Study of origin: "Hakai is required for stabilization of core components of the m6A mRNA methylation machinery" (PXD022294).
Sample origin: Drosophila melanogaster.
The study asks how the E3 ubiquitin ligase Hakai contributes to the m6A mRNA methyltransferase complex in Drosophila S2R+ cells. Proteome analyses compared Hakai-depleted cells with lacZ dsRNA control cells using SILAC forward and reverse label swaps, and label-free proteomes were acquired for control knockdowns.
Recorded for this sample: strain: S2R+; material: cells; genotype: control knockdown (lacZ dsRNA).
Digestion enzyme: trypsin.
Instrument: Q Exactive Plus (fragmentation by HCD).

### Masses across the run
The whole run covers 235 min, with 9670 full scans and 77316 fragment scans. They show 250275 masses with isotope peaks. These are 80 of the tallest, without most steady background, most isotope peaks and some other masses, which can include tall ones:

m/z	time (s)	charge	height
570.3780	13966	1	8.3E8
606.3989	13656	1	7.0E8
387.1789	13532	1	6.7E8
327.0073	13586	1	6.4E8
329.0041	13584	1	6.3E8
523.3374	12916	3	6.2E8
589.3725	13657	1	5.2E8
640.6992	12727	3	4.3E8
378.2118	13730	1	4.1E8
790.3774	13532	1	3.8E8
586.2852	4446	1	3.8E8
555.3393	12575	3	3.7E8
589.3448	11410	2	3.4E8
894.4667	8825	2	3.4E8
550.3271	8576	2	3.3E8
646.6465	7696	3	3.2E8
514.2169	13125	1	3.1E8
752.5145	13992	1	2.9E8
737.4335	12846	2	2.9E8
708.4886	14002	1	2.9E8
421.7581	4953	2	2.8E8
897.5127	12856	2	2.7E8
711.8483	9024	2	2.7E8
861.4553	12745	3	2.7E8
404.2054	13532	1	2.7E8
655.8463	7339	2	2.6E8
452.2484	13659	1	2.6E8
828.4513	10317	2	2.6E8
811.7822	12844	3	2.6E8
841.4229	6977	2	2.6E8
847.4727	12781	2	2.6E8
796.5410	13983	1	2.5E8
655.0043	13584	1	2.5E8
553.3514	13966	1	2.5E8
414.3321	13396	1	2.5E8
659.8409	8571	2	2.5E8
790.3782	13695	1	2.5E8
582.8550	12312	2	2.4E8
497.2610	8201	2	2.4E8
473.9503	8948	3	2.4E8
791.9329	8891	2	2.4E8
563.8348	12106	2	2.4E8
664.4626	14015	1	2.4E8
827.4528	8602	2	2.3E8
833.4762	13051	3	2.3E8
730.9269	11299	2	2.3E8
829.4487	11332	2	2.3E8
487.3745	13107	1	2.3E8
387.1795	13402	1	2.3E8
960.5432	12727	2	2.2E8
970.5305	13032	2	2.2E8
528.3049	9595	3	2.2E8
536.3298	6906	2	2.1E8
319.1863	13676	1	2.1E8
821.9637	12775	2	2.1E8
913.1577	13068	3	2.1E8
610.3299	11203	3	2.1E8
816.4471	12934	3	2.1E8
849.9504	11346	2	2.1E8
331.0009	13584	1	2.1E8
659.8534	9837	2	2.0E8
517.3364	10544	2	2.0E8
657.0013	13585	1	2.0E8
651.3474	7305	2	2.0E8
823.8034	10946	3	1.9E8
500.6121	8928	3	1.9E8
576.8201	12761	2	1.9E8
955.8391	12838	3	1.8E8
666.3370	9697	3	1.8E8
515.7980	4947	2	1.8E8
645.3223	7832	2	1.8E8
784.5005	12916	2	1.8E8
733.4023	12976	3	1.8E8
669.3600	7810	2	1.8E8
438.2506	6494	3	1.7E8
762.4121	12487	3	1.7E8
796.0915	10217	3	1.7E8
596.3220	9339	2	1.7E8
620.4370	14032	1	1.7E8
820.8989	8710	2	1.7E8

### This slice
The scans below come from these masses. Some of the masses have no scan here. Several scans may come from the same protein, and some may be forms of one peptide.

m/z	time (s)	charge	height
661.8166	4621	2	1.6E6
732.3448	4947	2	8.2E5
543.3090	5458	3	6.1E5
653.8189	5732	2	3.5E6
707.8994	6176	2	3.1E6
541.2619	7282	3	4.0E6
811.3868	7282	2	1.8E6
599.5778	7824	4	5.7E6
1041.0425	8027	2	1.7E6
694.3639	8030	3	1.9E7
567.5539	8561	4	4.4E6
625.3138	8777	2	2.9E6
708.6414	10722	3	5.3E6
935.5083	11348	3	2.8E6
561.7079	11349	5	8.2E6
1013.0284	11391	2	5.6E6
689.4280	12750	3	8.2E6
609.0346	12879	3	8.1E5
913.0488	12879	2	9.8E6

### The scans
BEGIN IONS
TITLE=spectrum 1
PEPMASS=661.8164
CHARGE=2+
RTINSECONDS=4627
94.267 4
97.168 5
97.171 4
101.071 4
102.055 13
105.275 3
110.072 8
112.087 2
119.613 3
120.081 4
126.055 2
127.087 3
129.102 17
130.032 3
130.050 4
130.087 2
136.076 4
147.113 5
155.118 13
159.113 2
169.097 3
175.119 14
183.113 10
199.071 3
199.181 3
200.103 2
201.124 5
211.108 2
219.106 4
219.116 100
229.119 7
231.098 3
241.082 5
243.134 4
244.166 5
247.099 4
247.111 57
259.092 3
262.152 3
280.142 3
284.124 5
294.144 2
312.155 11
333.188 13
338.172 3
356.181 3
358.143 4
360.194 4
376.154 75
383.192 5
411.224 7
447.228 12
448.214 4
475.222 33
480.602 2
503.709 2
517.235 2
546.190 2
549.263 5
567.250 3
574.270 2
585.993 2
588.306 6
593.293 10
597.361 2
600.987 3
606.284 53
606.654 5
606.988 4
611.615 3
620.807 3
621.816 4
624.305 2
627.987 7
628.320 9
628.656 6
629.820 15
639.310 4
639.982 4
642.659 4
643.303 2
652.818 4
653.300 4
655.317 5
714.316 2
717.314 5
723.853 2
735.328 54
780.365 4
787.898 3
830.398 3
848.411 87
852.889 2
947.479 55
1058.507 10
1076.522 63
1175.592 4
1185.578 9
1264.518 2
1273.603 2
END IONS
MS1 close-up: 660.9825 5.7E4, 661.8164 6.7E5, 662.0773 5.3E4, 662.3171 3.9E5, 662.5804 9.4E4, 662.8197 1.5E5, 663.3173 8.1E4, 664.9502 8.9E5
Assignments: 175.119 is y1 +R; 262.152 is y2 +S; 333.188 is y3 +A; 448.214 is y4 +D; 549.263 is y5 +T; 606.284 is y6 +G; 735.328 is y7 +E; 848.411 is y8 +L; 947.479 is y9 +V; 1076.522 is y10 +E; 1175.592 is y11 +V; 247.111 is b2 +M[+15.9949]V; 376.154 is b3 +E; 475.222 is b4 +V; 588.306 is b5 +L; 717.314 is y7-H2O; 830.398 is y8-H2O; 1058.507 is y10-H2O; 183.113 is b2-CH4SO; 312.155 is b3-CH4SO; 358.143 is b3-H2O; 411.224 is b4-CH4SO; 219.116 is a2; 447.228 is a4; 629.820 is prec-CH4SO^2; 652.818 is prec-H2O^2; 653.300 is prec-NH3^2; 201.124 is VE-CO internal; 211.108 is VE-H2O internal; 229.119 is VE internal; 243.134 is LE internal; 102.055 is imm(E); 112.087 is imm(R-NH3)
Assignment: M[+15.9949]VEVLEGTDASR (0.99)

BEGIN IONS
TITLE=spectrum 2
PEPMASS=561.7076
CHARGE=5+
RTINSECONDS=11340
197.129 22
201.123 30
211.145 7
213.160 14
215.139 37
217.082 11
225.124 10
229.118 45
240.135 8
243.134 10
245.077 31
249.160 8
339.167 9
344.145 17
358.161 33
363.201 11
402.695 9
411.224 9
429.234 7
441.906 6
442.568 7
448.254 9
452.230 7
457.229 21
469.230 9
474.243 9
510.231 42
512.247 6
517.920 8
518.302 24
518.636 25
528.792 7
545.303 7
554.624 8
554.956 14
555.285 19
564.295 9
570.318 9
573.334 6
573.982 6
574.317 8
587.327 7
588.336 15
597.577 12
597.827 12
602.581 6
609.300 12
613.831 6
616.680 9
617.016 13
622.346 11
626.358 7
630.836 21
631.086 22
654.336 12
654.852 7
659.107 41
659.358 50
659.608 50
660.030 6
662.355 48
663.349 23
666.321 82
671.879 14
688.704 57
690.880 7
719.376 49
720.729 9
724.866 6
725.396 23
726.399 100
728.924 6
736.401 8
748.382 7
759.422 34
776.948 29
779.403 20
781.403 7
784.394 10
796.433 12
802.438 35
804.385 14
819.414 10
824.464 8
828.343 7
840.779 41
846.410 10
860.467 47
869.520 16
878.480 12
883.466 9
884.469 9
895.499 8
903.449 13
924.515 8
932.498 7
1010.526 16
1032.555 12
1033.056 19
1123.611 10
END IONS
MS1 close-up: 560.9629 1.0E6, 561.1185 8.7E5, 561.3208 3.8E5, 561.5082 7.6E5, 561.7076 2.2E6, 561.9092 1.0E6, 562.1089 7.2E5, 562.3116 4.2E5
Assignments: 588.336 is y5; 725.396 is y6 +H; 363.201 is y6^2; 824.464 is y7 +V; 895.499 is y8 +A; 448.254 is y8^2; 1010.526 is y9 +D; 1123.611 is y10 +L; 626.358 is y11^2 +K; 690.880 is y12^2 +E; 860.467 is y15^2 +PLE; 573.982 is y15^3; 924.515 is y16^2 +K; 616.680 is y16^3; 1032.555 is y18^2 +SE; 688.704 is y18^3; 726.399 is y19^3 +L; 759.422 is y20^3 +V; 802.438 is y21^3 +E; 840.779 is y22^3 +D; 878.480 is y23^3 +L; 344.145 is DEV internal; 358.161 is LDE internal; 429.234 is EVLS internal; 457.229 is VLDE internal; 469.230 is PLEE internal; 574.317 is y15^3 13C; 617.016 is y16^3 13C; 1033.056 is y18^2 13C
Assignment: AVLDEVLSEKPLEEKLDAVHAQLEK selected as M+1 (0.99)

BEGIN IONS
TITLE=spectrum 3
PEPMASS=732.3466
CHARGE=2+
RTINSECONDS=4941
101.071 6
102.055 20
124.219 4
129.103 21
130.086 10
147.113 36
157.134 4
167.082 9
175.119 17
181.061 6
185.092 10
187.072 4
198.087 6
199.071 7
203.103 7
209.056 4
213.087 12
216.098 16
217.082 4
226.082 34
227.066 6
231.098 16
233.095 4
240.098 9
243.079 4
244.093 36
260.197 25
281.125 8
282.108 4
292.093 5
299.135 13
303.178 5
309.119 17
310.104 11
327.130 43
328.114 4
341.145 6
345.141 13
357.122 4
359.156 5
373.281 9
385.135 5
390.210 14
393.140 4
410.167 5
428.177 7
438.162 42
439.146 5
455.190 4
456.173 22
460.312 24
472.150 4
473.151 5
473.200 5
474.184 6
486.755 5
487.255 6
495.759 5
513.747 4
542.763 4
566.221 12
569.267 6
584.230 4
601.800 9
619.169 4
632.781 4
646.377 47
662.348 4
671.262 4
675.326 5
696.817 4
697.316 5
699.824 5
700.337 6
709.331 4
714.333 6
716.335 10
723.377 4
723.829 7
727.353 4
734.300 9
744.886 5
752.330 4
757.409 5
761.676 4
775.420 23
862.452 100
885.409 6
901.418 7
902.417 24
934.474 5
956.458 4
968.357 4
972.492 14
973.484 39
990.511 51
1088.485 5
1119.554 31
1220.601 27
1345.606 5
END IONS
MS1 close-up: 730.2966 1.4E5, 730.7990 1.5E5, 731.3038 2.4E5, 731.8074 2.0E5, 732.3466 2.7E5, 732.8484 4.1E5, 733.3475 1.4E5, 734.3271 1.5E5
Assignments: 147.113 is y1 +K; 260.197 is y2 +L; 373.281 is y3 +L; 460.312 is y4 +S; 646.377 is y6 +GE; 775.420 is y7 +E; 862.452 is y8 +S; 990.511 is y9 +Q; 495.759 is y9^2; 1119.554 is y10 +E; 1220.601 is y11 +T; 244.093 is b2 +EN; 345.141 is b3 +T; 474.184 is b4 +E; 129.103 is y1-H2O; 130.086 is y1-NH3; 757.409 is y7-H2O; 972.492 is y9-H2O; 973.484 is y9-NH3; 486.755 is y9-H2O^2; 601.800 is y11-H2O^2; 226.082 is b2-H2O; 227.066 is b2-NH3; 327.130 is b3-H2O; 328.114 is b3-NH3; 456.173 is b4-H2O; 584.230 is b5-H2O; 671.262 is b6-H2O; 102.055 is a1; 216.098 is a2; 723.829 is prec-NH3^2; 187.072 is EG internal; 199.071 is SE-H2O internal; 203.103 is TE-CO internal; 213.087 is TE-H2O internal; 217.082 is SE internal; 231.098 is TE internal; 341.145 is TEQ-H2O internal; 359.156 is TEQ internal; 473.200 is NTEQ internal; 101.071 is imm(Q); 487.255 is y9-H2O^2 13C
Assignment: ENTEQSEGESLLK (0.99)

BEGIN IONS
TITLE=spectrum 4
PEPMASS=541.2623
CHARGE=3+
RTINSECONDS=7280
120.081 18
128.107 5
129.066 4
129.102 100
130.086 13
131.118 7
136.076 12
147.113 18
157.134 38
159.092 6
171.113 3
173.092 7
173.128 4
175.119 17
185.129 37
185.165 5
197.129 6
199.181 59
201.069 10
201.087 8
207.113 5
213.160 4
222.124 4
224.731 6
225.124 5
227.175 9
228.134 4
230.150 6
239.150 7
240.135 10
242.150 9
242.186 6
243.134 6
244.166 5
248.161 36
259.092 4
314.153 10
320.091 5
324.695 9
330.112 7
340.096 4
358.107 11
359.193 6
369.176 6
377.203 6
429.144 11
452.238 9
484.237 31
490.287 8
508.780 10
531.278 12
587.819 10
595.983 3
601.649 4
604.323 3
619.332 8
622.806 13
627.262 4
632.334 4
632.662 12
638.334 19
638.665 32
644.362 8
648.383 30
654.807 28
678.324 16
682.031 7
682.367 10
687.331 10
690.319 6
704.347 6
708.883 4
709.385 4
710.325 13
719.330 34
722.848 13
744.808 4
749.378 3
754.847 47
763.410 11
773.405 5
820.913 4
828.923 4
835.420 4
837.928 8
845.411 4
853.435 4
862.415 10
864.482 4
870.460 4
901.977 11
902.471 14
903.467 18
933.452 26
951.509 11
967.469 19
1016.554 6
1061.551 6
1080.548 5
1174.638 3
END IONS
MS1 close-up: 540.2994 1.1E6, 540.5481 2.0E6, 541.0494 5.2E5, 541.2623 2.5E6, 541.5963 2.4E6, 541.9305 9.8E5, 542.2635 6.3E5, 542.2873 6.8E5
Assignments: 175.119 is y1 +R; 648.383 is y5; 324.695 is y5^2; 763.410 is y6 +D; 967.469 is y8 +GM[+15.9949]; 484.237 is y8^2; 1080.548 is y9 +L; 654.807 is y10^2 +C[+125.0477]; 719.330 is y11^2 +E; 754.847 is y12^2 +A; 185.129 is b2 +IA; 903.467 is y8-CH4SO; 452.238 is y8-CH4SO^2; 1016.554 is y9-CH4SO; 622.806 is y10-CH4SO^2; 687.331 is y11-CH4SO^2; 710.325 is y11-H2O^2; 722.848 is y12-CH4SO^2; 157.134 is a2; 320.091 is GM[+15.9949]D internal; 429.144 is AEC[+125.0477] internal; 120.081 is imm(F)
Assignment: IAEC[+125.0477]LGM[+15.9949]DPTKFR (0.99)
Looks chimeric with: LLQKEEELLKANEELETK, charge 4, m/z 540.05; its peaks: 147.113 is y1; 227.175 is b2; 248.161 is y2; 377.203 is y3; 490.287 is y4; 619.332 is y5; 862.415 is y7; 870.460 is b7; 933.452 is y8; 1061.551 is y9; 1174.638 is y10

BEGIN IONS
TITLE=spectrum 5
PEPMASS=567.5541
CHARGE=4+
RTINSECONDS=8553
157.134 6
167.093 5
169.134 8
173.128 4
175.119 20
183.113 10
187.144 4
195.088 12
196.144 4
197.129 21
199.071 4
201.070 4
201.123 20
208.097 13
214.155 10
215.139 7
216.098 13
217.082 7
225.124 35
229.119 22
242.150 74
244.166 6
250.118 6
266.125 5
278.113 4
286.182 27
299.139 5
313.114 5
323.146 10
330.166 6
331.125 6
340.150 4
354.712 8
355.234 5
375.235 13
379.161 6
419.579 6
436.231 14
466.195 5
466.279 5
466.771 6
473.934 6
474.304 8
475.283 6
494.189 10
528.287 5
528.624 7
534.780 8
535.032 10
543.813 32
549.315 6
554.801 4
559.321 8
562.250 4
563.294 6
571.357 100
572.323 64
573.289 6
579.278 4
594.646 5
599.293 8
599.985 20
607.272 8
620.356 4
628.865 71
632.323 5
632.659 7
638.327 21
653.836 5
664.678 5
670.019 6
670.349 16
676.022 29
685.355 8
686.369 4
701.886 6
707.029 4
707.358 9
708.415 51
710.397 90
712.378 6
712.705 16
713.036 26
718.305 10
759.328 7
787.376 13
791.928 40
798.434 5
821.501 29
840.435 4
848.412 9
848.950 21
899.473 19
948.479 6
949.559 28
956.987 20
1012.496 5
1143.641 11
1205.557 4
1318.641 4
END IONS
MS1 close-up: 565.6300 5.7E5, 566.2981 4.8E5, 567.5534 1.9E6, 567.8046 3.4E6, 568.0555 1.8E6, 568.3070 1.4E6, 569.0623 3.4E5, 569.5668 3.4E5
Assignments: 175.119 is y1 +R; 375.235 is y3 +VT; 474.304 is y4 +V; 571.357 is y5 +P; 286.182 is y5^2; 708.415 is y6 +H; 354.712 is y6^2; 821.501 is y7 +I; 949.559 is y8 +Q; 475.283 is y8^2; 543.813 is y9^2 +H; 1143.641 is y10 +G; 572.323 is y10^2; 628.865 is y11^2 +L; 419.579 is y11^3; 710.397 is y12^2 +Y; 473.934 is y12^3; 791.928 is y13^2 +Y; 528.287 is y13^3; 848.950 is y14^2 +N; 899.473 is y15^2 +T; 599.985 is y15^3; 956.987 is y16^2 +D; 638.327 is y16^3; 676.022 is y17^3 +L; 242.150 is b2 +LQ; 355.234 is b3 +L; 685.355 is b6 +DTN; 848.412 is b7 +Y; 1318.641 is b11; 664.678 is b17^3; 466.279 is y8-H2O^2; 466.771 is y8-NH3^2; 620.356 is y11-NH3^2; 701.886 is y12-NH3^2; 840.435 is y14-NH3^2; 948.479 is y16-NH3^2; 225.124 is b2-NH3; 214.155 is a2; 563.294 is prec-NH3^4; 167.093 is GH-CO internal; 169.134 is PV-CO internal; 173.128 is VT-CO internal; 183.113 is VT-H2O internal; 195.088 is GH internal; 197.129 is PV internal; 199.071 is DT-H2O internal; 201.123 is VT internal; 216.098 is TN internal; 217.082 is DT internal; 229.119 is LD internal; 250.118 is NY-CO internal; 266.125 is HQ internal; 278.113 is NY internal; 313.114 is DTN-H2O internal; 323.146 is GHQ internal; 330.166 is LDT internal; 331.125 is DTN internal; 379.161 is TNY internal; 436.231 is LGHQ internal; 494.189 is DTNY internal; 528.624 is y13^3 13C
Assignment: LQLDTNYYLGHQIHPVVTR (0.99)

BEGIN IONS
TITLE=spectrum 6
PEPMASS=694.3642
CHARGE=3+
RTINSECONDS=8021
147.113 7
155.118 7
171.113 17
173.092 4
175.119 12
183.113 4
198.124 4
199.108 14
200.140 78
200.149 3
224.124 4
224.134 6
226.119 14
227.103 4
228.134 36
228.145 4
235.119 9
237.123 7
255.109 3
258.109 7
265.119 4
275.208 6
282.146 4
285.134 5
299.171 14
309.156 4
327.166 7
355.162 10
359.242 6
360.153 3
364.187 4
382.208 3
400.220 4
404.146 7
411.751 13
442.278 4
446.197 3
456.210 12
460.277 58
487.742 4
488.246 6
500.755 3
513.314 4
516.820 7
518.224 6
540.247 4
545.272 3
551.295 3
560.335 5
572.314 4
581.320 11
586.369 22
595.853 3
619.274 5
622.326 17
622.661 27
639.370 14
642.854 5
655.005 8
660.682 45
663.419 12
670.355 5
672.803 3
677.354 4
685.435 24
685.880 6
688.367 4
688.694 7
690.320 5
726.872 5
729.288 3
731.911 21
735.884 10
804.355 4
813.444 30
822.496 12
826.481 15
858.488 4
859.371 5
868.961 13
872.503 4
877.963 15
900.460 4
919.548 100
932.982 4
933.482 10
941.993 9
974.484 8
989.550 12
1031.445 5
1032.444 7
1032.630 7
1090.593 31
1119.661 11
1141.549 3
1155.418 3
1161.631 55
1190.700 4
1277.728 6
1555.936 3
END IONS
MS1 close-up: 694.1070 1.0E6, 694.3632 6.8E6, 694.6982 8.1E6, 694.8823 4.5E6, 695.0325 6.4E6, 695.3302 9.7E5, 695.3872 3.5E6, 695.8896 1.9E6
Assignments: 175.119 is y1 +R; 359.242 is y3 +AL; 586.369 is y5 +QV; 685.435 is y6 +V; 822.496 is y7 +H; 411.751 is y7^2; 919.548 is y8 +P; 460.277 is y8^2; 1032.630 is y9 +L; 516.820 is y9^2; 1119.661 is y10 +S; 560.335 is y10^2; 1190.700 is y11 +A; 595.853 is y11^2; 1277.728 is y12 +S; 639.370 is y12^2; 731.911 is y14^2 +AN; 813.444 is y15^2 +Y; 877.963 is y16^2 +E; 941.993 is y17^2 +Q; 660.682 is y18^3 +P; 199.108 is b2 +TP; 327.166 is b3 +Q; 456.210 is b4 +E; 619.274 is b5 +Y; 804.355 is b7 +AN; 868.961 is y16-H2O^2; 932.982 is y17-H2O^2; 933.482 is y17-NH3^2; 309.156 is b3-H2O; 1031.445 is b10-H2O; 171.113 is a2; 299.171 is a3; 688.367 is prec-H2O^3; 688.694 is prec-NH3^3; 198.124 is PQ-CO internal; 200.140 is VQ-CO internal; 226.119 is PQ internal; 228.134 is VQ internal; 235.119 is PH internal; 258.109 is QE internal; 355.162 is PQE internal; 360.153 is NSAS internal; 518.224 is PQEY internal
Assignment: TPQEYANSASLPHVQVALR (0.99)

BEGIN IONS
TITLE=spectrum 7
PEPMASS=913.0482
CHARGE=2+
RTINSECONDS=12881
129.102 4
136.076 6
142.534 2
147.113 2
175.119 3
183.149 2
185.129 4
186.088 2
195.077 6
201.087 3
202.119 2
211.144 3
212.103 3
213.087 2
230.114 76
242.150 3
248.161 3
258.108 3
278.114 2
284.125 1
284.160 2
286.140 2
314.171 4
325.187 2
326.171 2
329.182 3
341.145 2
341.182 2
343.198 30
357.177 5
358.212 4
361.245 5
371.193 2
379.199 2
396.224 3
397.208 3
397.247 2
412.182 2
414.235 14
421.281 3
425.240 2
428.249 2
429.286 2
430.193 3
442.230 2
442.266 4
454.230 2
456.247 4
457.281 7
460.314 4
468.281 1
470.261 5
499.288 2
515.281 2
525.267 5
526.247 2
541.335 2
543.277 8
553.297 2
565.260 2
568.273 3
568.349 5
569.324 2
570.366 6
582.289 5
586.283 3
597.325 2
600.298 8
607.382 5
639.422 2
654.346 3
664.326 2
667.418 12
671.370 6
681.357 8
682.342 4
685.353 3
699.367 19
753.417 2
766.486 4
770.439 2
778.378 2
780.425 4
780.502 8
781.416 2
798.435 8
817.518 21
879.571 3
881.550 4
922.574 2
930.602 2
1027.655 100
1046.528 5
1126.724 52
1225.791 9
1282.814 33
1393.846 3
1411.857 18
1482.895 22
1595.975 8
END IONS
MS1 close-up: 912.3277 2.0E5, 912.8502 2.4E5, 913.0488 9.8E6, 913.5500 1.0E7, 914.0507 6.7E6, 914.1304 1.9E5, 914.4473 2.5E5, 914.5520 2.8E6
Assignments: 147.113 is y1 +K; 248.161 is y2 +T; 361.245 is y3 +I; 460.314 is y4 +V; 607.382 is y5 +F; 817.518 is y7 +PL; 930.602 is y8 +L; 1027.655 is y9 +P; 1126.724 is y10 +V; 1225.791 is y11 +V; 1282.814 is y12 +G; 1411.857 is y13 +E; 1482.895 is y14 +A; 1595.975 is y15 +I; 230.114 is b2 +TQ; 343.198 is b3 +I; 414.235 is b4 +A; 543.277 is b5 +E; 600.298 is b6 +G; 699.367 is b7 +V; 798.435 is b8 +V; 129.102 is y1-H2O; 1393.846 is y13-H2O; 212.103 is b2-H2O; 213.087 is b2-NH3; 325.187 is b3-H2O; 326.171 is b3-NH3; 396.224 is b4-H2O; 397.208 is b4-NH3; 525.267 is b5-H2O; 526.247 is b5-NH3; 582.289 is b6-H2O; 681.357 is b7-H2O; 682.342 is b7-NH3; 780.425 is b8-H2O; 781.416 is b8-NH3; 202.119 is a2; 515.281 is a5; 671.370 is a7; 770.439 is a8; 183.149 is PL-CO internal; 185.129 is IA internal; 201.087 is AE internal; 211.144 is PL internal; 242.150 is QI internal; 258.108 is AEG internal; 286.140 is EGV internal; 314.171 is IAE internal; 357.177 is AEGV internal; 358.212 is PLF internal; 371.193 is IAEG internal; 421.281 is PLPL internal; 442.230 is QIAE internal; 457.281 is PLFV internal; 568.349 is PLPLF internal; 570.366 is PLFVI internal; 667.418 is PLPLFV internal
Assignment: TQIAEGVVPLPLFVITK (0.99)

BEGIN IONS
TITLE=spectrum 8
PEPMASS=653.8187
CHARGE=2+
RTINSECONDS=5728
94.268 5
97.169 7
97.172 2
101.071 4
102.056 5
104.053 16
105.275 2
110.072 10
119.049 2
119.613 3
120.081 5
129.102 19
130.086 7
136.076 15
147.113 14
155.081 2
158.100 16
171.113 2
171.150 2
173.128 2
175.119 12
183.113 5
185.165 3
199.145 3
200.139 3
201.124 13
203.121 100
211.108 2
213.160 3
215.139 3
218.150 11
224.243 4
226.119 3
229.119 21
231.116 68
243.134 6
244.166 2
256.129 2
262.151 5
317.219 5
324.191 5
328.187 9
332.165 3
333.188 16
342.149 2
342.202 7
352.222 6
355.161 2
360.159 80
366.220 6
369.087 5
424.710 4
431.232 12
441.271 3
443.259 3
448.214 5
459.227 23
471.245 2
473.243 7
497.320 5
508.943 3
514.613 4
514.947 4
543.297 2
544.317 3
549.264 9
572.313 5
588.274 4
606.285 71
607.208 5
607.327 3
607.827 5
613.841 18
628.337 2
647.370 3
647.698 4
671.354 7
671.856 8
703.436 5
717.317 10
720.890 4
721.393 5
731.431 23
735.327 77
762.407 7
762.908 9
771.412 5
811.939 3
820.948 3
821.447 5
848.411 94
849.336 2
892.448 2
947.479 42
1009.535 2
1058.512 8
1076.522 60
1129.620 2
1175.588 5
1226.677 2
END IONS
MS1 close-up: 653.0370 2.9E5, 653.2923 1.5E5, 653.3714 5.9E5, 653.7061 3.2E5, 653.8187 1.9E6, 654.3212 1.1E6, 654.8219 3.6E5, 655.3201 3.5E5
Against scan 1, the neutral mass is about 16.00 Da lighter. Shared peaks include that scan's y4, y5, y6, y7, y8, y9, y10 and y11. Moved by the same mass: scan 1's b2 to 231.116, b3 to 360.159, b4 to 459.227, b5 to 572.313.
Assignments: 175.119 is y1 +R; 262.151 is y2 +S; 333.188 is y3 +A; 448.214 is y4 +D; 549.264 is y5 +T; 606.285 is y6 +G; 735.327 is y7 +E; 848.411 is y8 +L; 424.710 is y8^2; 947.479 is y9 +V; 1076.522 is y10 +E; 1175.588 is y11 +V; 231.116 is b2 +MV; 360.159 is b3 +E; 459.227 is b4 +V; 572.313 is b5 +L; 588.274 is y6-H2O; 717.317 is y7-H2O; 1058.512 is y10-H2O; 342.149 is b3-H2O; 203.121 is a2; 332.165 is a3; 431.232 is a4; 544.317 is a5; 185.165 is VL-CO internal; 201.124 is VE-CO internal; 211.108 is VE-H2O internal; 213.160 is VL internal; 215.139 is LE-CO internal; 229.119 is VE internal; 243.134 is LE internal; 324.191 is EVL-H2O internal; 328.187 is VEV internal; 342.202 is EVL internal; 441.271 is VEVL internal; 471.245 is EVLE internal; 102.056 is imm(E); 104.053 is imm(M)
Assignment: MVEVLEGTDASR (0.99)
Looks chimeric with: RVQLPHPGAEQQVTVVAK, charge 3, m/z 653.04; its peaks: 147.113 is y1; 218.150 is y2; 317.219 is y3; 497.320 is b4; 731.431 is b6; 1129.620 is y11; 1226.677 is y12

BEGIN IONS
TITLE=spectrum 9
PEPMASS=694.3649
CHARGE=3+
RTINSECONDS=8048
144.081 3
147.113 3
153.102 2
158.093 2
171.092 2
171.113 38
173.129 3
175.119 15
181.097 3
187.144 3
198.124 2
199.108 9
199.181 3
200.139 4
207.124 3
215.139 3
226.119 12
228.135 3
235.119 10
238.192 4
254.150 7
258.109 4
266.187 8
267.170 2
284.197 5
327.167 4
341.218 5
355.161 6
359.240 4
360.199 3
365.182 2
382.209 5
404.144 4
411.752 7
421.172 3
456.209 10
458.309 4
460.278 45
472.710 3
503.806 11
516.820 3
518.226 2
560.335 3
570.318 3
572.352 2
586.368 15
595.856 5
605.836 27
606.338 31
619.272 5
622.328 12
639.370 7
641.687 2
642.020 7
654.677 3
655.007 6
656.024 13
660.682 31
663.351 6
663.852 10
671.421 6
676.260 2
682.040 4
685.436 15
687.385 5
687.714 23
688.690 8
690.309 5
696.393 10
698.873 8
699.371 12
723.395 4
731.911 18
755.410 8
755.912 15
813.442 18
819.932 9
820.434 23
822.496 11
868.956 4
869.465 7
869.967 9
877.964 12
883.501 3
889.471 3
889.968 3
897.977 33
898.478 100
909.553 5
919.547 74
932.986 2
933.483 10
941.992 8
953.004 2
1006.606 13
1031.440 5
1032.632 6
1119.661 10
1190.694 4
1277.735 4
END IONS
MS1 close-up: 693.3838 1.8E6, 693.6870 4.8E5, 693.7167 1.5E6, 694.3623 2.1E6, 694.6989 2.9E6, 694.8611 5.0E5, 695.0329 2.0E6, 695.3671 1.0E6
Same precursor as scan 6 and at about the same time. Shared peaks include scan 6's y11^2, y12, y12^2, y14^2, y15^2, y16^2, y17^2 and y18^3.
Assignments: 175.119 is y1 +R; 359.240 is y3 +AL; 458.309 is y4 +V; 586.368 is y5 +Q; 685.436 is y6 +V; 822.496 is y7 +H; 411.752 is y7^2; 919.547 is y8 +P; 460.278 is y8^2; 1032.632 is y9 +L; 516.820 is y9^2; 1119.661 is y10 +S; 560.335 is y10^2; 1190.694 is y11 +A; 595.856 is y11^2; 1277.735 is y12 +S; 639.370 is y12^2; 696.393 is y13^2 +N; 731.911 is y14^2 +A; 813.442 is y15^2 +Y; 877.964 is y16^2 +E; 941.992 is y17^2 +Q; 660.682 is y18^3 +P; 199.108 is b2 +TP; 327.167 is b3 +Q; 456.209 is b4 +E; 619.272 is b5 +Y; 690.309 is b6 +A; 158.093 is y1-NH3; 687.385 is y13-H2O^2; 723.395 is y14-NH3^2; 868.956 is y16-H2O^2; 932.986 is y17-H2O^2; 933.483 is y17-NH3^2; 181.097 is b2-H2O; 1031.440 is b10-H2O; 171.113 is a2; 688.690 is prec-NH3^3; 198.124 is PQ-CO internal; 200.139 is VQ-CO internal; 207.124 is PH-CO internal; 226.119 is PQ internal; 228.135 is VQ internal; 235.119 is PH internal; 258.109 is QE internal; 284.197 is VAL internal; 355.161 is PQE internal; 421.172 is QEY internal; 518.226 is PQEY internal; 869.465 is y16-H2O^2 13C; 869.967 is y16-H2O^2 13C2
Assignment: TPQEYANSASLPHVQVALR (0.99)

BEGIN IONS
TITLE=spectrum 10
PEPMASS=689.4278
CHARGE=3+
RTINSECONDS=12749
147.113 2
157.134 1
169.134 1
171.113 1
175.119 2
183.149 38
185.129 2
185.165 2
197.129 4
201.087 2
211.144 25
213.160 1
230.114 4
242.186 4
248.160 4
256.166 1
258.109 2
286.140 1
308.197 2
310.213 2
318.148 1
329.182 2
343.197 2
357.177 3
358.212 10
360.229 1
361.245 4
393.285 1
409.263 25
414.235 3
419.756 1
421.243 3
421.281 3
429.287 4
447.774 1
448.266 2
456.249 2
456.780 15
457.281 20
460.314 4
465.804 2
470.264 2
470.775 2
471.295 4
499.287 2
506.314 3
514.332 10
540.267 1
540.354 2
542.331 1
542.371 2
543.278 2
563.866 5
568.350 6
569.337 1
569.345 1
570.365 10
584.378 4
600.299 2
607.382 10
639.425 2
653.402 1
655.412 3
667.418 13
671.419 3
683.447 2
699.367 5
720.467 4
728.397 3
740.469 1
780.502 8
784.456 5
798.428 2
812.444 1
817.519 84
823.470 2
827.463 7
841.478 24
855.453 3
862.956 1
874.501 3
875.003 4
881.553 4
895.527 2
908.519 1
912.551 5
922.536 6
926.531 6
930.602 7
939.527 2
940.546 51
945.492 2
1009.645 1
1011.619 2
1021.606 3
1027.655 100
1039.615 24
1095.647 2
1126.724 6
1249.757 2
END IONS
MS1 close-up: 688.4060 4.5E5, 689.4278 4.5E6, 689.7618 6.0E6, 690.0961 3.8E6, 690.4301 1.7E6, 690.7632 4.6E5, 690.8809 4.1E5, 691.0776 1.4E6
Compared with scan 7, the neutral mass is about 241.18 Da heavier. The peaks in common include scan 7's y2, y3, y4, y5, y7, y8, y9 and y10. Shifted by that mass: that scan's b2 to 471.295 (b4 here), b3 to 584.378 (b5 here), b4 to 655.412 (b6 here), b5 to 784.456 (b7 here), b6 to 841.478 (b8 here).
Assignments: 147.113 is y1 +K; 248.160 is y2 +T; 361.245 is y3 +I; 460.314 is y4 +V; 607.382 is y5 +F; 720.467 is y6 +L; 817.519 is y7 +P; 409.263 is y7^2; 930.602 is y8 +L; 465.804 is y8^2; 1027.655 is y9 +P; 514.332 is y9^2; 1126.724 is y10 +V; 563.866 is y10^2; 242.186 is b2 +IK; 471.295 is b4 +TQ; 584.378 is b5 +I; 655.412 is b6 +A; 784.456 is b7 +E; 841.478 is b8 +G; 421.243 is b8^2; 940.546 is b9 +V; 470.775 is b9^2; 1039.615 is b10 +V; 1249.757 is b12 +PL; 1009.645 is y9-H2O; 823.470 is b8-H2O; 922.536 is b9-H2O; 1021.606 is b10-H2O; 912.551 is a9; 1011.619 is a10; 157.134 is IA-CO internal; 169.134 is VP-CO internal; 183.149 is PL-CO internal; 185.129 is IA internal; 185.165 is VI-CO internal; 197.129 is VP internal; 201.087 is AE internal; 211.144 is PL internal; 213.160 is VI internal; 230.114 is TQ internal; 256.166 is GVV internal; 258.109 is AEG internal; 286.140 is EGV internal; 308.197 is PLP internal; 310.213 is VPL internal; 343.197 is TQI internal; 357.177 is AEGV internal; 358.212 is PLF internal; 360.229 is LFV internal; 414.235 is TQIA internal; 421.281 is PLPL internal; 457.281 is PLFV internal; 568.350 is PLPLF internal; 570.365 is PLFVI internal; 667.418 is PLPLFV internal
Assignment: IKTQIAEGVVPLPLFVITK (0.99)

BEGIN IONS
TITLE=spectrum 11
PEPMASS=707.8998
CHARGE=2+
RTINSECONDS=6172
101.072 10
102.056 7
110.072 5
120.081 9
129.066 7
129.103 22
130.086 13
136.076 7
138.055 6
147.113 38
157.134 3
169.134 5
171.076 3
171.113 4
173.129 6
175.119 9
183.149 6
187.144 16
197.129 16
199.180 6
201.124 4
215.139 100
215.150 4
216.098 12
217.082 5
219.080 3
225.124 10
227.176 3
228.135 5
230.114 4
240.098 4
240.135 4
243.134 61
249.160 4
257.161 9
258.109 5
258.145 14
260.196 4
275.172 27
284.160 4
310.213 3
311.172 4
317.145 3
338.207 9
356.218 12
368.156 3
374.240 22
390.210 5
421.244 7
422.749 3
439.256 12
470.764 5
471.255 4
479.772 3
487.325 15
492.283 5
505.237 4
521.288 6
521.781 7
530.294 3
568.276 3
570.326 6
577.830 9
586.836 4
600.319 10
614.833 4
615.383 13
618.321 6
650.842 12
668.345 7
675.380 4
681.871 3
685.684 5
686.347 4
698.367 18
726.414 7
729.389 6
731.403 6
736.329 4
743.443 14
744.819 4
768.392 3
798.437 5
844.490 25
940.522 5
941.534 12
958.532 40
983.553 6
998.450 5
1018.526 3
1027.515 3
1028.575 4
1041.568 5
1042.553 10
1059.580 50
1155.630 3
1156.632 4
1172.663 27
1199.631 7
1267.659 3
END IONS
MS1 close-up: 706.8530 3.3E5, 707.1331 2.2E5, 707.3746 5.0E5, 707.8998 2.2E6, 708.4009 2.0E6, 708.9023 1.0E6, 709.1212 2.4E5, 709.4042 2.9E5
Assignments: 147.113 is y1 +K; 275.172 is y2 +Q; 374.240 is y3 +V; 487.325 is y4 +L; 615.383 is y5 +Q; 743.443 is y6 +Q; 844.490 is y7 +T; 422.749 is y7^2; 958.532 is y8 +N; 479.772 is y8^2; 1059.580 is y9 +T; 530.294 is y9^2; 1172.663 is y10 +L; 586.836 is y10^2; 243.134 is b2 +EI; 356.218 is b3 +L; 1041.568 is b9; 129.103 is y1-H2O; 130.086 is y1-NH3; 257.161 is y2-H2O; 258.145 is y2-NH3; 726.414 is y6-NH3; 940.522 is y8-H2O; 470.764 is y8-H2O^2; 471.255 is y8-NH3^2; 1042.553 is y9-NH3; 521.288 is y9-H2O^2; 521.781 is y9-NH3^2; 1155.630 is y10-NH3; 577.830 is y10-H2O^2; 225.124 is b2-H2O; 338.207 is b3-H2O; 439.256 is b4-H2O; 102.056 is a1; 215.139 is a2; 199.180 is IL-CO internal; 216.098 is TN internal; 227.176 is IL internal; 228.135 is VQ internal; 230.114 is TQ internal; 317.145 is TNT internal; 101.072 is imm(Q); 1156.632 is y10-NH3 13C
Assignment: EILTNTQQLVQK (0.99)

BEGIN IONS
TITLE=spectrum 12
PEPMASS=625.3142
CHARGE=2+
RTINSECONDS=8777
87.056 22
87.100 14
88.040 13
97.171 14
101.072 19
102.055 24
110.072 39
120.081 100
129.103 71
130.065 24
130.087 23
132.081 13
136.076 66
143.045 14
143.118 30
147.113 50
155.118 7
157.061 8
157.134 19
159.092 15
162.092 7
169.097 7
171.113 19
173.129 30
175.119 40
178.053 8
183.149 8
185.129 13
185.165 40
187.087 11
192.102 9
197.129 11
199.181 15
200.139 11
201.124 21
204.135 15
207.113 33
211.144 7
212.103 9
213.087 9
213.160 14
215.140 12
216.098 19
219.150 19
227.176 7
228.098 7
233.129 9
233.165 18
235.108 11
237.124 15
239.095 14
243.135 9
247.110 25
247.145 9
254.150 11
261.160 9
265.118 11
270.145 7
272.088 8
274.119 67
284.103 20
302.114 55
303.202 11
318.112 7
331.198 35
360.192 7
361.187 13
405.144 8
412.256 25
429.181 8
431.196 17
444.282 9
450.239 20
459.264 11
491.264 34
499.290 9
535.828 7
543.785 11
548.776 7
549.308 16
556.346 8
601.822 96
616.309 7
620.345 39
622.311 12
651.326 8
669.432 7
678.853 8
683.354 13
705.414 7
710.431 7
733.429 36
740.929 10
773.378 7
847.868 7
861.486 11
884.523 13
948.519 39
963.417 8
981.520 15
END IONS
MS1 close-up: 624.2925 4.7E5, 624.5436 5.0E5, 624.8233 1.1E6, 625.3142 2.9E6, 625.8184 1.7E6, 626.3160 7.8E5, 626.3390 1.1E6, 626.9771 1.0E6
Assignments: 147.113 is y1 +K; 204.135 is y2 +G; 303.202 is y3 +V; 450.239 is y4 +M[+15.9949]; 549.308 is y5 +V; 620.345 is y6 +A; 733.429 is y7 +L; 861.486 is y8 +Q; 948.519 is y9 +S; 302.114 is b2 +DW; 129.103 is y1-H2O; 130.087 is y1-NH3; 556.346 is y6-CH4SO; 669.432 is y7-CH4SO; 884.523 is y9-CH4SO; 284.103 is b2-H2O; 88.040 is a1; 274.119 is a2; 616.309 is prec-H2O^2; 412.256 is QLAV internal; 101.072 is imm(Q); 159.092 is imm(W)
Assignment: DWSQLAVM[+15.9949]VGK (0.99)

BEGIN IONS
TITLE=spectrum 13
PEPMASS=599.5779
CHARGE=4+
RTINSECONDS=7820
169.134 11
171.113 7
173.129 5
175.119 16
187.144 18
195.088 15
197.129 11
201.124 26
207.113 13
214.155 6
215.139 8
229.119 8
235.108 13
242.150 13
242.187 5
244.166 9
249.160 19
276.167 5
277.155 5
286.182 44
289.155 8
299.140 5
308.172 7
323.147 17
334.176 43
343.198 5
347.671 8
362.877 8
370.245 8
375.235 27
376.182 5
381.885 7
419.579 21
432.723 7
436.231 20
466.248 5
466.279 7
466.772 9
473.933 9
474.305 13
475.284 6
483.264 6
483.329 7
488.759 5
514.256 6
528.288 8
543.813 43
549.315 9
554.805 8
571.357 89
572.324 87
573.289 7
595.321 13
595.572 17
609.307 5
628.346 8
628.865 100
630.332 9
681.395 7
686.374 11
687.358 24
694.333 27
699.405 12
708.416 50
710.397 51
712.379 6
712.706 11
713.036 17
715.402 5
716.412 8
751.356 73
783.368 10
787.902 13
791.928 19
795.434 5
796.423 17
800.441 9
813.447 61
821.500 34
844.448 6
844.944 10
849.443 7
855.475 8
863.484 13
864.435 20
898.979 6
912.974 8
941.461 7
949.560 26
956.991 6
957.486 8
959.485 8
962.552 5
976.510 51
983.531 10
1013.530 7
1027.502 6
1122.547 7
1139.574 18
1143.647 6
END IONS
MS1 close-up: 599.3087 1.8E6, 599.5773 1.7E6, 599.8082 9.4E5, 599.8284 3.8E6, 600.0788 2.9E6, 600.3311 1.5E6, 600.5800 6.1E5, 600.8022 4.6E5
Compared with scan 5, this peptide measures about 128.10 Da heavier. Shared peaks include that scan's y10^2, y11^2, y11^3, y12^2, y12^3, y13^2, y13^3 and y16^2. Moved by the same mass: that scan's b2 to 370.245 (b3 here), b3 to 483.329 (b4 here), b6 to 813.447 (b7 here), b7 to 976.510 (b8 here).
Assignments: 175.119 is y1 +R; 276.167 is y2 +T; 375.235 is y3 +V; 474.305 is y4 +V; 571.357 is y5 +P; 286.182 is y5^2; 708.416 is y6 +H; 821.500 is y7 +I; 949.560 is y8 +Q; 475.284 is y8^2; 543.813 is y9^2 +H; 362.877 is y9^3; 1143.647 is y10 +G; 572.324 is y10^2; 381.885 is y10^3; 628.865 is y11^2 +L; 419.579 is y11^3; 710.397 is y12^2 +Y; 473.933 is y12^3; 791.928 is y13^2 +Y; 528.288 is y13^3; 956.991 is y16^2 +DTN; 1013.530 is y17^2 +L; 242.187 is b2 +KL; 370.245 is b3 +Q; 483.329 is b4 +L; 699.405 is b6 +DT; 813.447 is b7 +N; 976.510 is b8 +Y; 488.759 is b8^2; 1139.574 is b9 +Y; 787.902 is b13^2; 844.448 is b14^2 +I; 912.974 is b15^2 +H; 466.279 is y8-H2O^2; 466.772 is y8-NH3^2; 681.395 is b6-H2O; 795.434 is b7-H2O; 796.423 is b7-NH3; 959.485 is b8-NH3; 1122.547 is b9-NH3; 595.321 is prec-NH3^4; 169.134 is PV-CO internal; 173.129 is VT-CO internal; 195.088 is GH internal; 197.129 is PV internal; 201.124 is VT internal; 214.155 is LQ-CO internal; 229.119 is LD internal; 242.150 is LQ internal; 249.160 is YL-CO internal; 277.155 is YL internal; 308.172 is LGH internal; 323.147 is GHQ internal; 436.231 is LGHQ internal; 595.572 is prec-NH3^4 13C; 844.944 is b14^2 13C; 957.486 is y16^2 13C
Assignment: KLQLDTNYYLGHQIHPVVTR (0.99)
Looks chimeric with: GLYLGPQFM[+15.9949]R, charge 2, m/z 599.31; its peaks: 171.113 is b2; 334.176 is b3; 694.333 is y5; 751.356 is y6; 864.435 is y7; 1027.502 is y8

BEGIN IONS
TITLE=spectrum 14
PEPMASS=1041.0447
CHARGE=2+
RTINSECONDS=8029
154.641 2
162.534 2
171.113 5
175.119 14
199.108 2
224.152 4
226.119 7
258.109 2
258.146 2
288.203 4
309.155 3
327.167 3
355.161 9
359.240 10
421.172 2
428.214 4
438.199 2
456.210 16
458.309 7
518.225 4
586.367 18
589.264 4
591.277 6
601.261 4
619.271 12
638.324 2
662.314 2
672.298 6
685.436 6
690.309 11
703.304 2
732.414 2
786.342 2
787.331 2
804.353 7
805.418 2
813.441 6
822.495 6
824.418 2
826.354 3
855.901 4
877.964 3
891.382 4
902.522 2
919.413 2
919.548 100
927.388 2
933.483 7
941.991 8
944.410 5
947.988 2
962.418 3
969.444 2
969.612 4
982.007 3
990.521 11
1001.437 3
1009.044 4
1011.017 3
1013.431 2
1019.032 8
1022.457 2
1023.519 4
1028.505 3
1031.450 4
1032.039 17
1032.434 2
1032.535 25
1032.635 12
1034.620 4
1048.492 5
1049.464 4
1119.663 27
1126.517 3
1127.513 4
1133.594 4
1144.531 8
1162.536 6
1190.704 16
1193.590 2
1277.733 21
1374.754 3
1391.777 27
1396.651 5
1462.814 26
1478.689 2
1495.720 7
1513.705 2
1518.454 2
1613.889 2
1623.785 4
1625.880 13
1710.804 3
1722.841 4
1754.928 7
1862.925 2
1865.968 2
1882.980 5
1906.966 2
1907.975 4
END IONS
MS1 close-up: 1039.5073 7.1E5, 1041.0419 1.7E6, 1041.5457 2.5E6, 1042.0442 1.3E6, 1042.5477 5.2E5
The same neutral mass as scan 9, at another charge and at about the same time. Recurring here: scan 9's y8, y9, y10, y11, y12, y15^2, y16^2 and y17^2.
Assignments: 175.119 is y1 +R; 288.203 is y2 +L; 359.240 is y3 +A; 458.309 is y4 +V; 586.367 is y5 +Q; 685.436 is y6 +V; 822.495 is y7 +H; 919.548 is y8 +P; 1032.635 is y9 +L; 1119.663 is y10 +S; 1190.704 is y11 +A; 1277.733 is y12 +S; 1391.777 is y13 +N; 1462.814 is y14 +A; 1625.880 is y15 +Y; 813.441 is y15^2; 1754.928 is y16 +E; 877.964 is y16^2; 1882.980 is y17 +Q; 941.991 is y17^2; 990.521 is y18^2 +P; 199.108 is b2 +TP; 327.167 is b3 +Q; 456.210 is b4 +E; 619.271 is b5 +Y; 690.309 is b6 +A; 804.353 is b7 +N; 891.382 is b8 +S; 962.418 is b9 +A; 1162.536 is b11 +SL; 1396.651 is b13 +PH; 1495.720 is b14 +V; 1623.785 is b15 +Q; 1722.841 is b16 +V; 1906.966 is b18 +AL; 902.522 is y8-NH3; 1374.754 is y13-NH3; 1865.968 is y17-NH3; 933.483 is y17-NH3^2; 982.007 is y18-NH3^2; 309.155 is b3-H2O; 438.199 is b4-H2O; 601.261 is b5-H2O; 672.298 is b6-H2O; 786.342 is b7-H2O; 787.331 is b7-NH3; 944.410 is b9-H2O; 1031.450 is b10-H2O; 1032.434 is b10-NH3; 1144.531 is b11-H2O; 1478.689 is b14-NH3; 171.113 is a2; 428.214 is a4; 591.277 is a5; 662.314 is a6; 1032.039 is prec-H2O^2; 1032.535 is prec-NH3^2; 226.119 is PQ internal; 258.109 is QE internal; 355.161 is PQE internal; 421.172 is QEY internal; 518.225 is PQEY internal; 589.264 is PQEYA internal; 703.304 is PQEYAN internal; 1907.975 is b18 13C
Assignment: TPQEYANSASLPHVQVALR (0.99)

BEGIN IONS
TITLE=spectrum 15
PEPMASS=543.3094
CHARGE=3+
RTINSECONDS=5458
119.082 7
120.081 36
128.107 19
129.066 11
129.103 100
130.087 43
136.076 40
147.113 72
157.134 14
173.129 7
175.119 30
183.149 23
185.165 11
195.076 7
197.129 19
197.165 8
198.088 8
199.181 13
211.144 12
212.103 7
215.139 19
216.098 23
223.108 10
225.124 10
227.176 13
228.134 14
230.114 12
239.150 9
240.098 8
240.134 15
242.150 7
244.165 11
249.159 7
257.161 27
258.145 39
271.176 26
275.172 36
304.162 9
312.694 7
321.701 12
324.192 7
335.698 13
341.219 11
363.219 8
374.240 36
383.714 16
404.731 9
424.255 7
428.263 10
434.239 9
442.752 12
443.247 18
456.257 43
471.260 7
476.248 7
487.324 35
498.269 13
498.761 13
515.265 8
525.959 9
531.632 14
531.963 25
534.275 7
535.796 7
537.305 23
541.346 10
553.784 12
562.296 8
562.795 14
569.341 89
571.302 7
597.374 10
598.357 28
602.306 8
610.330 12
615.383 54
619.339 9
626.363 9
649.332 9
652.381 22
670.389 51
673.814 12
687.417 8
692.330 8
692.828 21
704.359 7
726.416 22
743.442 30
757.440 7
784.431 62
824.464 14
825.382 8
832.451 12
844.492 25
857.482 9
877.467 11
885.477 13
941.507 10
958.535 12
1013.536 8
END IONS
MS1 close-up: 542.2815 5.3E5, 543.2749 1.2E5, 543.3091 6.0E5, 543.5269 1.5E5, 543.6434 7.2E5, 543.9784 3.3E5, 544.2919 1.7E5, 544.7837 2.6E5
Relative to scan 11, the neutral mass is about 213.12 Da heavier. Shared peaks include scan 11's y1, y2, y3, y4, y5, y6, y7 and y8. Shifted by that mass: that scan's b2 to 456.257 (b4 here), b3 to 569.341 (b5 here).
Assignments: 147.113 is y1 +K; 275.172 is y2 +Q; 374.240 is y3 +V; 487.324 is y4 +L; 244.165 is y4^2; 615.383 is y5 +Q; 743.442 is y6 +Q; 844.492 is y7 +T; 958.535 is y8 +N; 456.257 is b4; 569.341 is b5 +L; 670.389 is b6 +T; 335.698 is b6^2; 784.431 is b7 +N; 885.477 is b8 +T; 443.247 is b8^2; 1013.536 is b9 +Q; 571.302 is b10^2 +Q; 129.103 is y1-H2O; 130.087 is y1-NH3; 257.161 is y2-H2O; 258.145 is y2-NH3; 598.357 is y5-NH3; 726.416 is y6-NH3; 941.507 is y8-NH3; 471.260 is y8-NH3^2; 652.381 is b6-H2O; 383.714 is b7-H2O^2; 434.239 is b8-H2O^2; 498.269 is b9-H2O^2; 498.761 is b9-NH3^2; 562.296 is b10-H2O^2; 562.795 is b10-NH3^2; 428.263 is a4; 541.346 is a5; 857.482 is a8; 537.305 is prec-H2O^3; 197.129 is LT-H2O internal; 198.088 is TN-H2O internal; 199.181 is IL-CO internal; 212.103 is TQ-H2O internal; 215.139 is LT internal; 216.098 is TN internal; 227.176 is IL internal; 228.134 is VQ internal; 230.114 is TQ internal; 242.150 is QL internal; 341.219 is QLV internal
Assignment: GREILTNTQQLVQK (0.99)

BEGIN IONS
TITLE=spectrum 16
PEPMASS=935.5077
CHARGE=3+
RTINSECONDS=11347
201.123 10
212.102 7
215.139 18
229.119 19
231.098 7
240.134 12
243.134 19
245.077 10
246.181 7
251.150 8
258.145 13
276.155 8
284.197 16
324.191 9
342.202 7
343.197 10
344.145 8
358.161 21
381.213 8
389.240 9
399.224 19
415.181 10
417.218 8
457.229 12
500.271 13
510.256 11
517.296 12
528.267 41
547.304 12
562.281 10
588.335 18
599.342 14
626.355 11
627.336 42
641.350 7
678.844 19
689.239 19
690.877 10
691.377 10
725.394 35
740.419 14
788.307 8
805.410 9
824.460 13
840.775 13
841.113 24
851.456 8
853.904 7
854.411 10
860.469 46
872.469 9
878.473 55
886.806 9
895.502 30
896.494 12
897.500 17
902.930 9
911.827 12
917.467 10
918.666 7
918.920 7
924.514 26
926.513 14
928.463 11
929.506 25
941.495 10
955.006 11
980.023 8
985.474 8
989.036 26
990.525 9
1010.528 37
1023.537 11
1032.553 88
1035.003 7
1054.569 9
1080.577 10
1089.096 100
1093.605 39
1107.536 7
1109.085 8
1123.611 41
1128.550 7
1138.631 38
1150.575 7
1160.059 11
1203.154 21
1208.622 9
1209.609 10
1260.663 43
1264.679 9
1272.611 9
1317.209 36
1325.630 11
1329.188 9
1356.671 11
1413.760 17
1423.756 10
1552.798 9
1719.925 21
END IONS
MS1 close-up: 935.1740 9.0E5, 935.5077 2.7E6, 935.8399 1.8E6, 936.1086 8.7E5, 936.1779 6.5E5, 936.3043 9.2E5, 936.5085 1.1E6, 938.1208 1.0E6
Assignments: 276.155 is y2 +EK; 389.240 is y3 +L; 517.296 is y4 +Q; 588.335 is y5 +A; 725.394 is y6 +H; 824.460 is y7 +V; 895.502 is y8 +A; 1010.528 is y9 +D; 1123.611 is y10 +L; 626.355 is y11^2 +K; 690.877 is y12^2 +E; 1719.925 is y15 +PLE; 860.469 is y15^2; 924.514 is y16^2 +K; 989.036 is y17^2 +E; 1032.553 is y18^2 +S; 1089.096 is y19^2 +L; 1138.631 is y20^2 +V; 1203.154 is y21^2 +E; 1260.663 is y22^2 +D; 840.775 is y22^3; 1317.209 is y23^2 +L; 284.197 is b3 +AVL; 399.224 is b4 +D; 528.267 is b5 +E; 627.336 is b6 +V; 740.419 is b7 +L; 1423.756 is b13; 1552.798 is b14 +E; 897.500 is b16^2 +KL; 955.006 is b17^2 +D; 990.525 is b18^2 +A; 1264.679 is b23^2; 258.145 is y2-H2O; 500.271 is y4-NH3; 878.473 is y8-NH3; 851.456 is y15-H2O^2; 980.023 is y17-H2O^2; 1023.537 is y18-H2O^2; 1080.577 is y19-NH3^2; 381.213 is b4-H2O; 510.256 is b5-H2O; 599.342 is a6; 929.506 is prec-NH3^3; 201.123 is LS internal; 215.139 is LE-CO internal; 229.119 is LD internal; 243.134 is LE internal; 245.077 is DE internal; 324.191 is EVL-H2O internal; 342.202 is EVL internal; 344.145 is DEV internal; 358.161 is LDE internal; 457.229 is VLDE internal; 691.377 is y12^2 13C; 841.113 is y22^3 13C
Assignment: AVLDEVLSEKPLEEKLDAVHAQLEK selected as M+1 (0.99)

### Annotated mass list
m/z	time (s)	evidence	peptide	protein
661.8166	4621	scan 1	M[+15.9949]VEVLEGTDASR	PolA1
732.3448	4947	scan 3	ENTEQSEGESLLK	PolA1
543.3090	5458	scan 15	GREILTNTQQLVQK	PolA1
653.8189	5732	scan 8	MVEVLEGTDASR	PolA1
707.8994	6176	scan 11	EILTNTQQLVQK	PolA1
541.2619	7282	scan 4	IAEC[+125.0477]LGM[+15.9949]DPTKFR	PolA1
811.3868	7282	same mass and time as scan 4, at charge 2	IAEC[+125.0477]LGM[+15.9949]DPTKFR	PolA1
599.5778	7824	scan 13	KLQLDTNYYLGHQIHPVVTR	PolA1
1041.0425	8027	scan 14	TPQEYANSASLPHVQVALR	PolA1
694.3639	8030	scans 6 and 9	TPQEYANSASLPHVQVALR	PolA1
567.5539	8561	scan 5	LQLDTNYYLGHQIHPVVTR	PolA1
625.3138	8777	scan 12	DWSQLAVM[+15.9949]VGK	PolA1
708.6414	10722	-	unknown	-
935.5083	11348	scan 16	AVLDEVLSEKPLEEKLDAVHAQLEK selected as M+1	PolA1
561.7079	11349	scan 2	AVLDEVLSEKPLEEKLDAVHAQLEK selected as M+1	PolA1
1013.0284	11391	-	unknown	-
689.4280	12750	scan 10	IKTQIAEGVVPLPLFVITK	PolA1
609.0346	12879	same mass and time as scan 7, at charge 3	TQIAEGVVPLPLFVITK	PolA1
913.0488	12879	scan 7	TQIAEGVVPLPLFVITK	PolA1

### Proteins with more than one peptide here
- Scans 1, 2, 3, 4, 5, 6, 7, 8, 9, 10, 11, 12, 13, 14, 15 and 16: 12 peptides of DNA polymerase alpha catalytic subunit (PolA1, P26019). These scans cover residues 990-1003, 1093-1147, 1152-1170, 1215-1259 and 1268-1280 of its 1488 residues.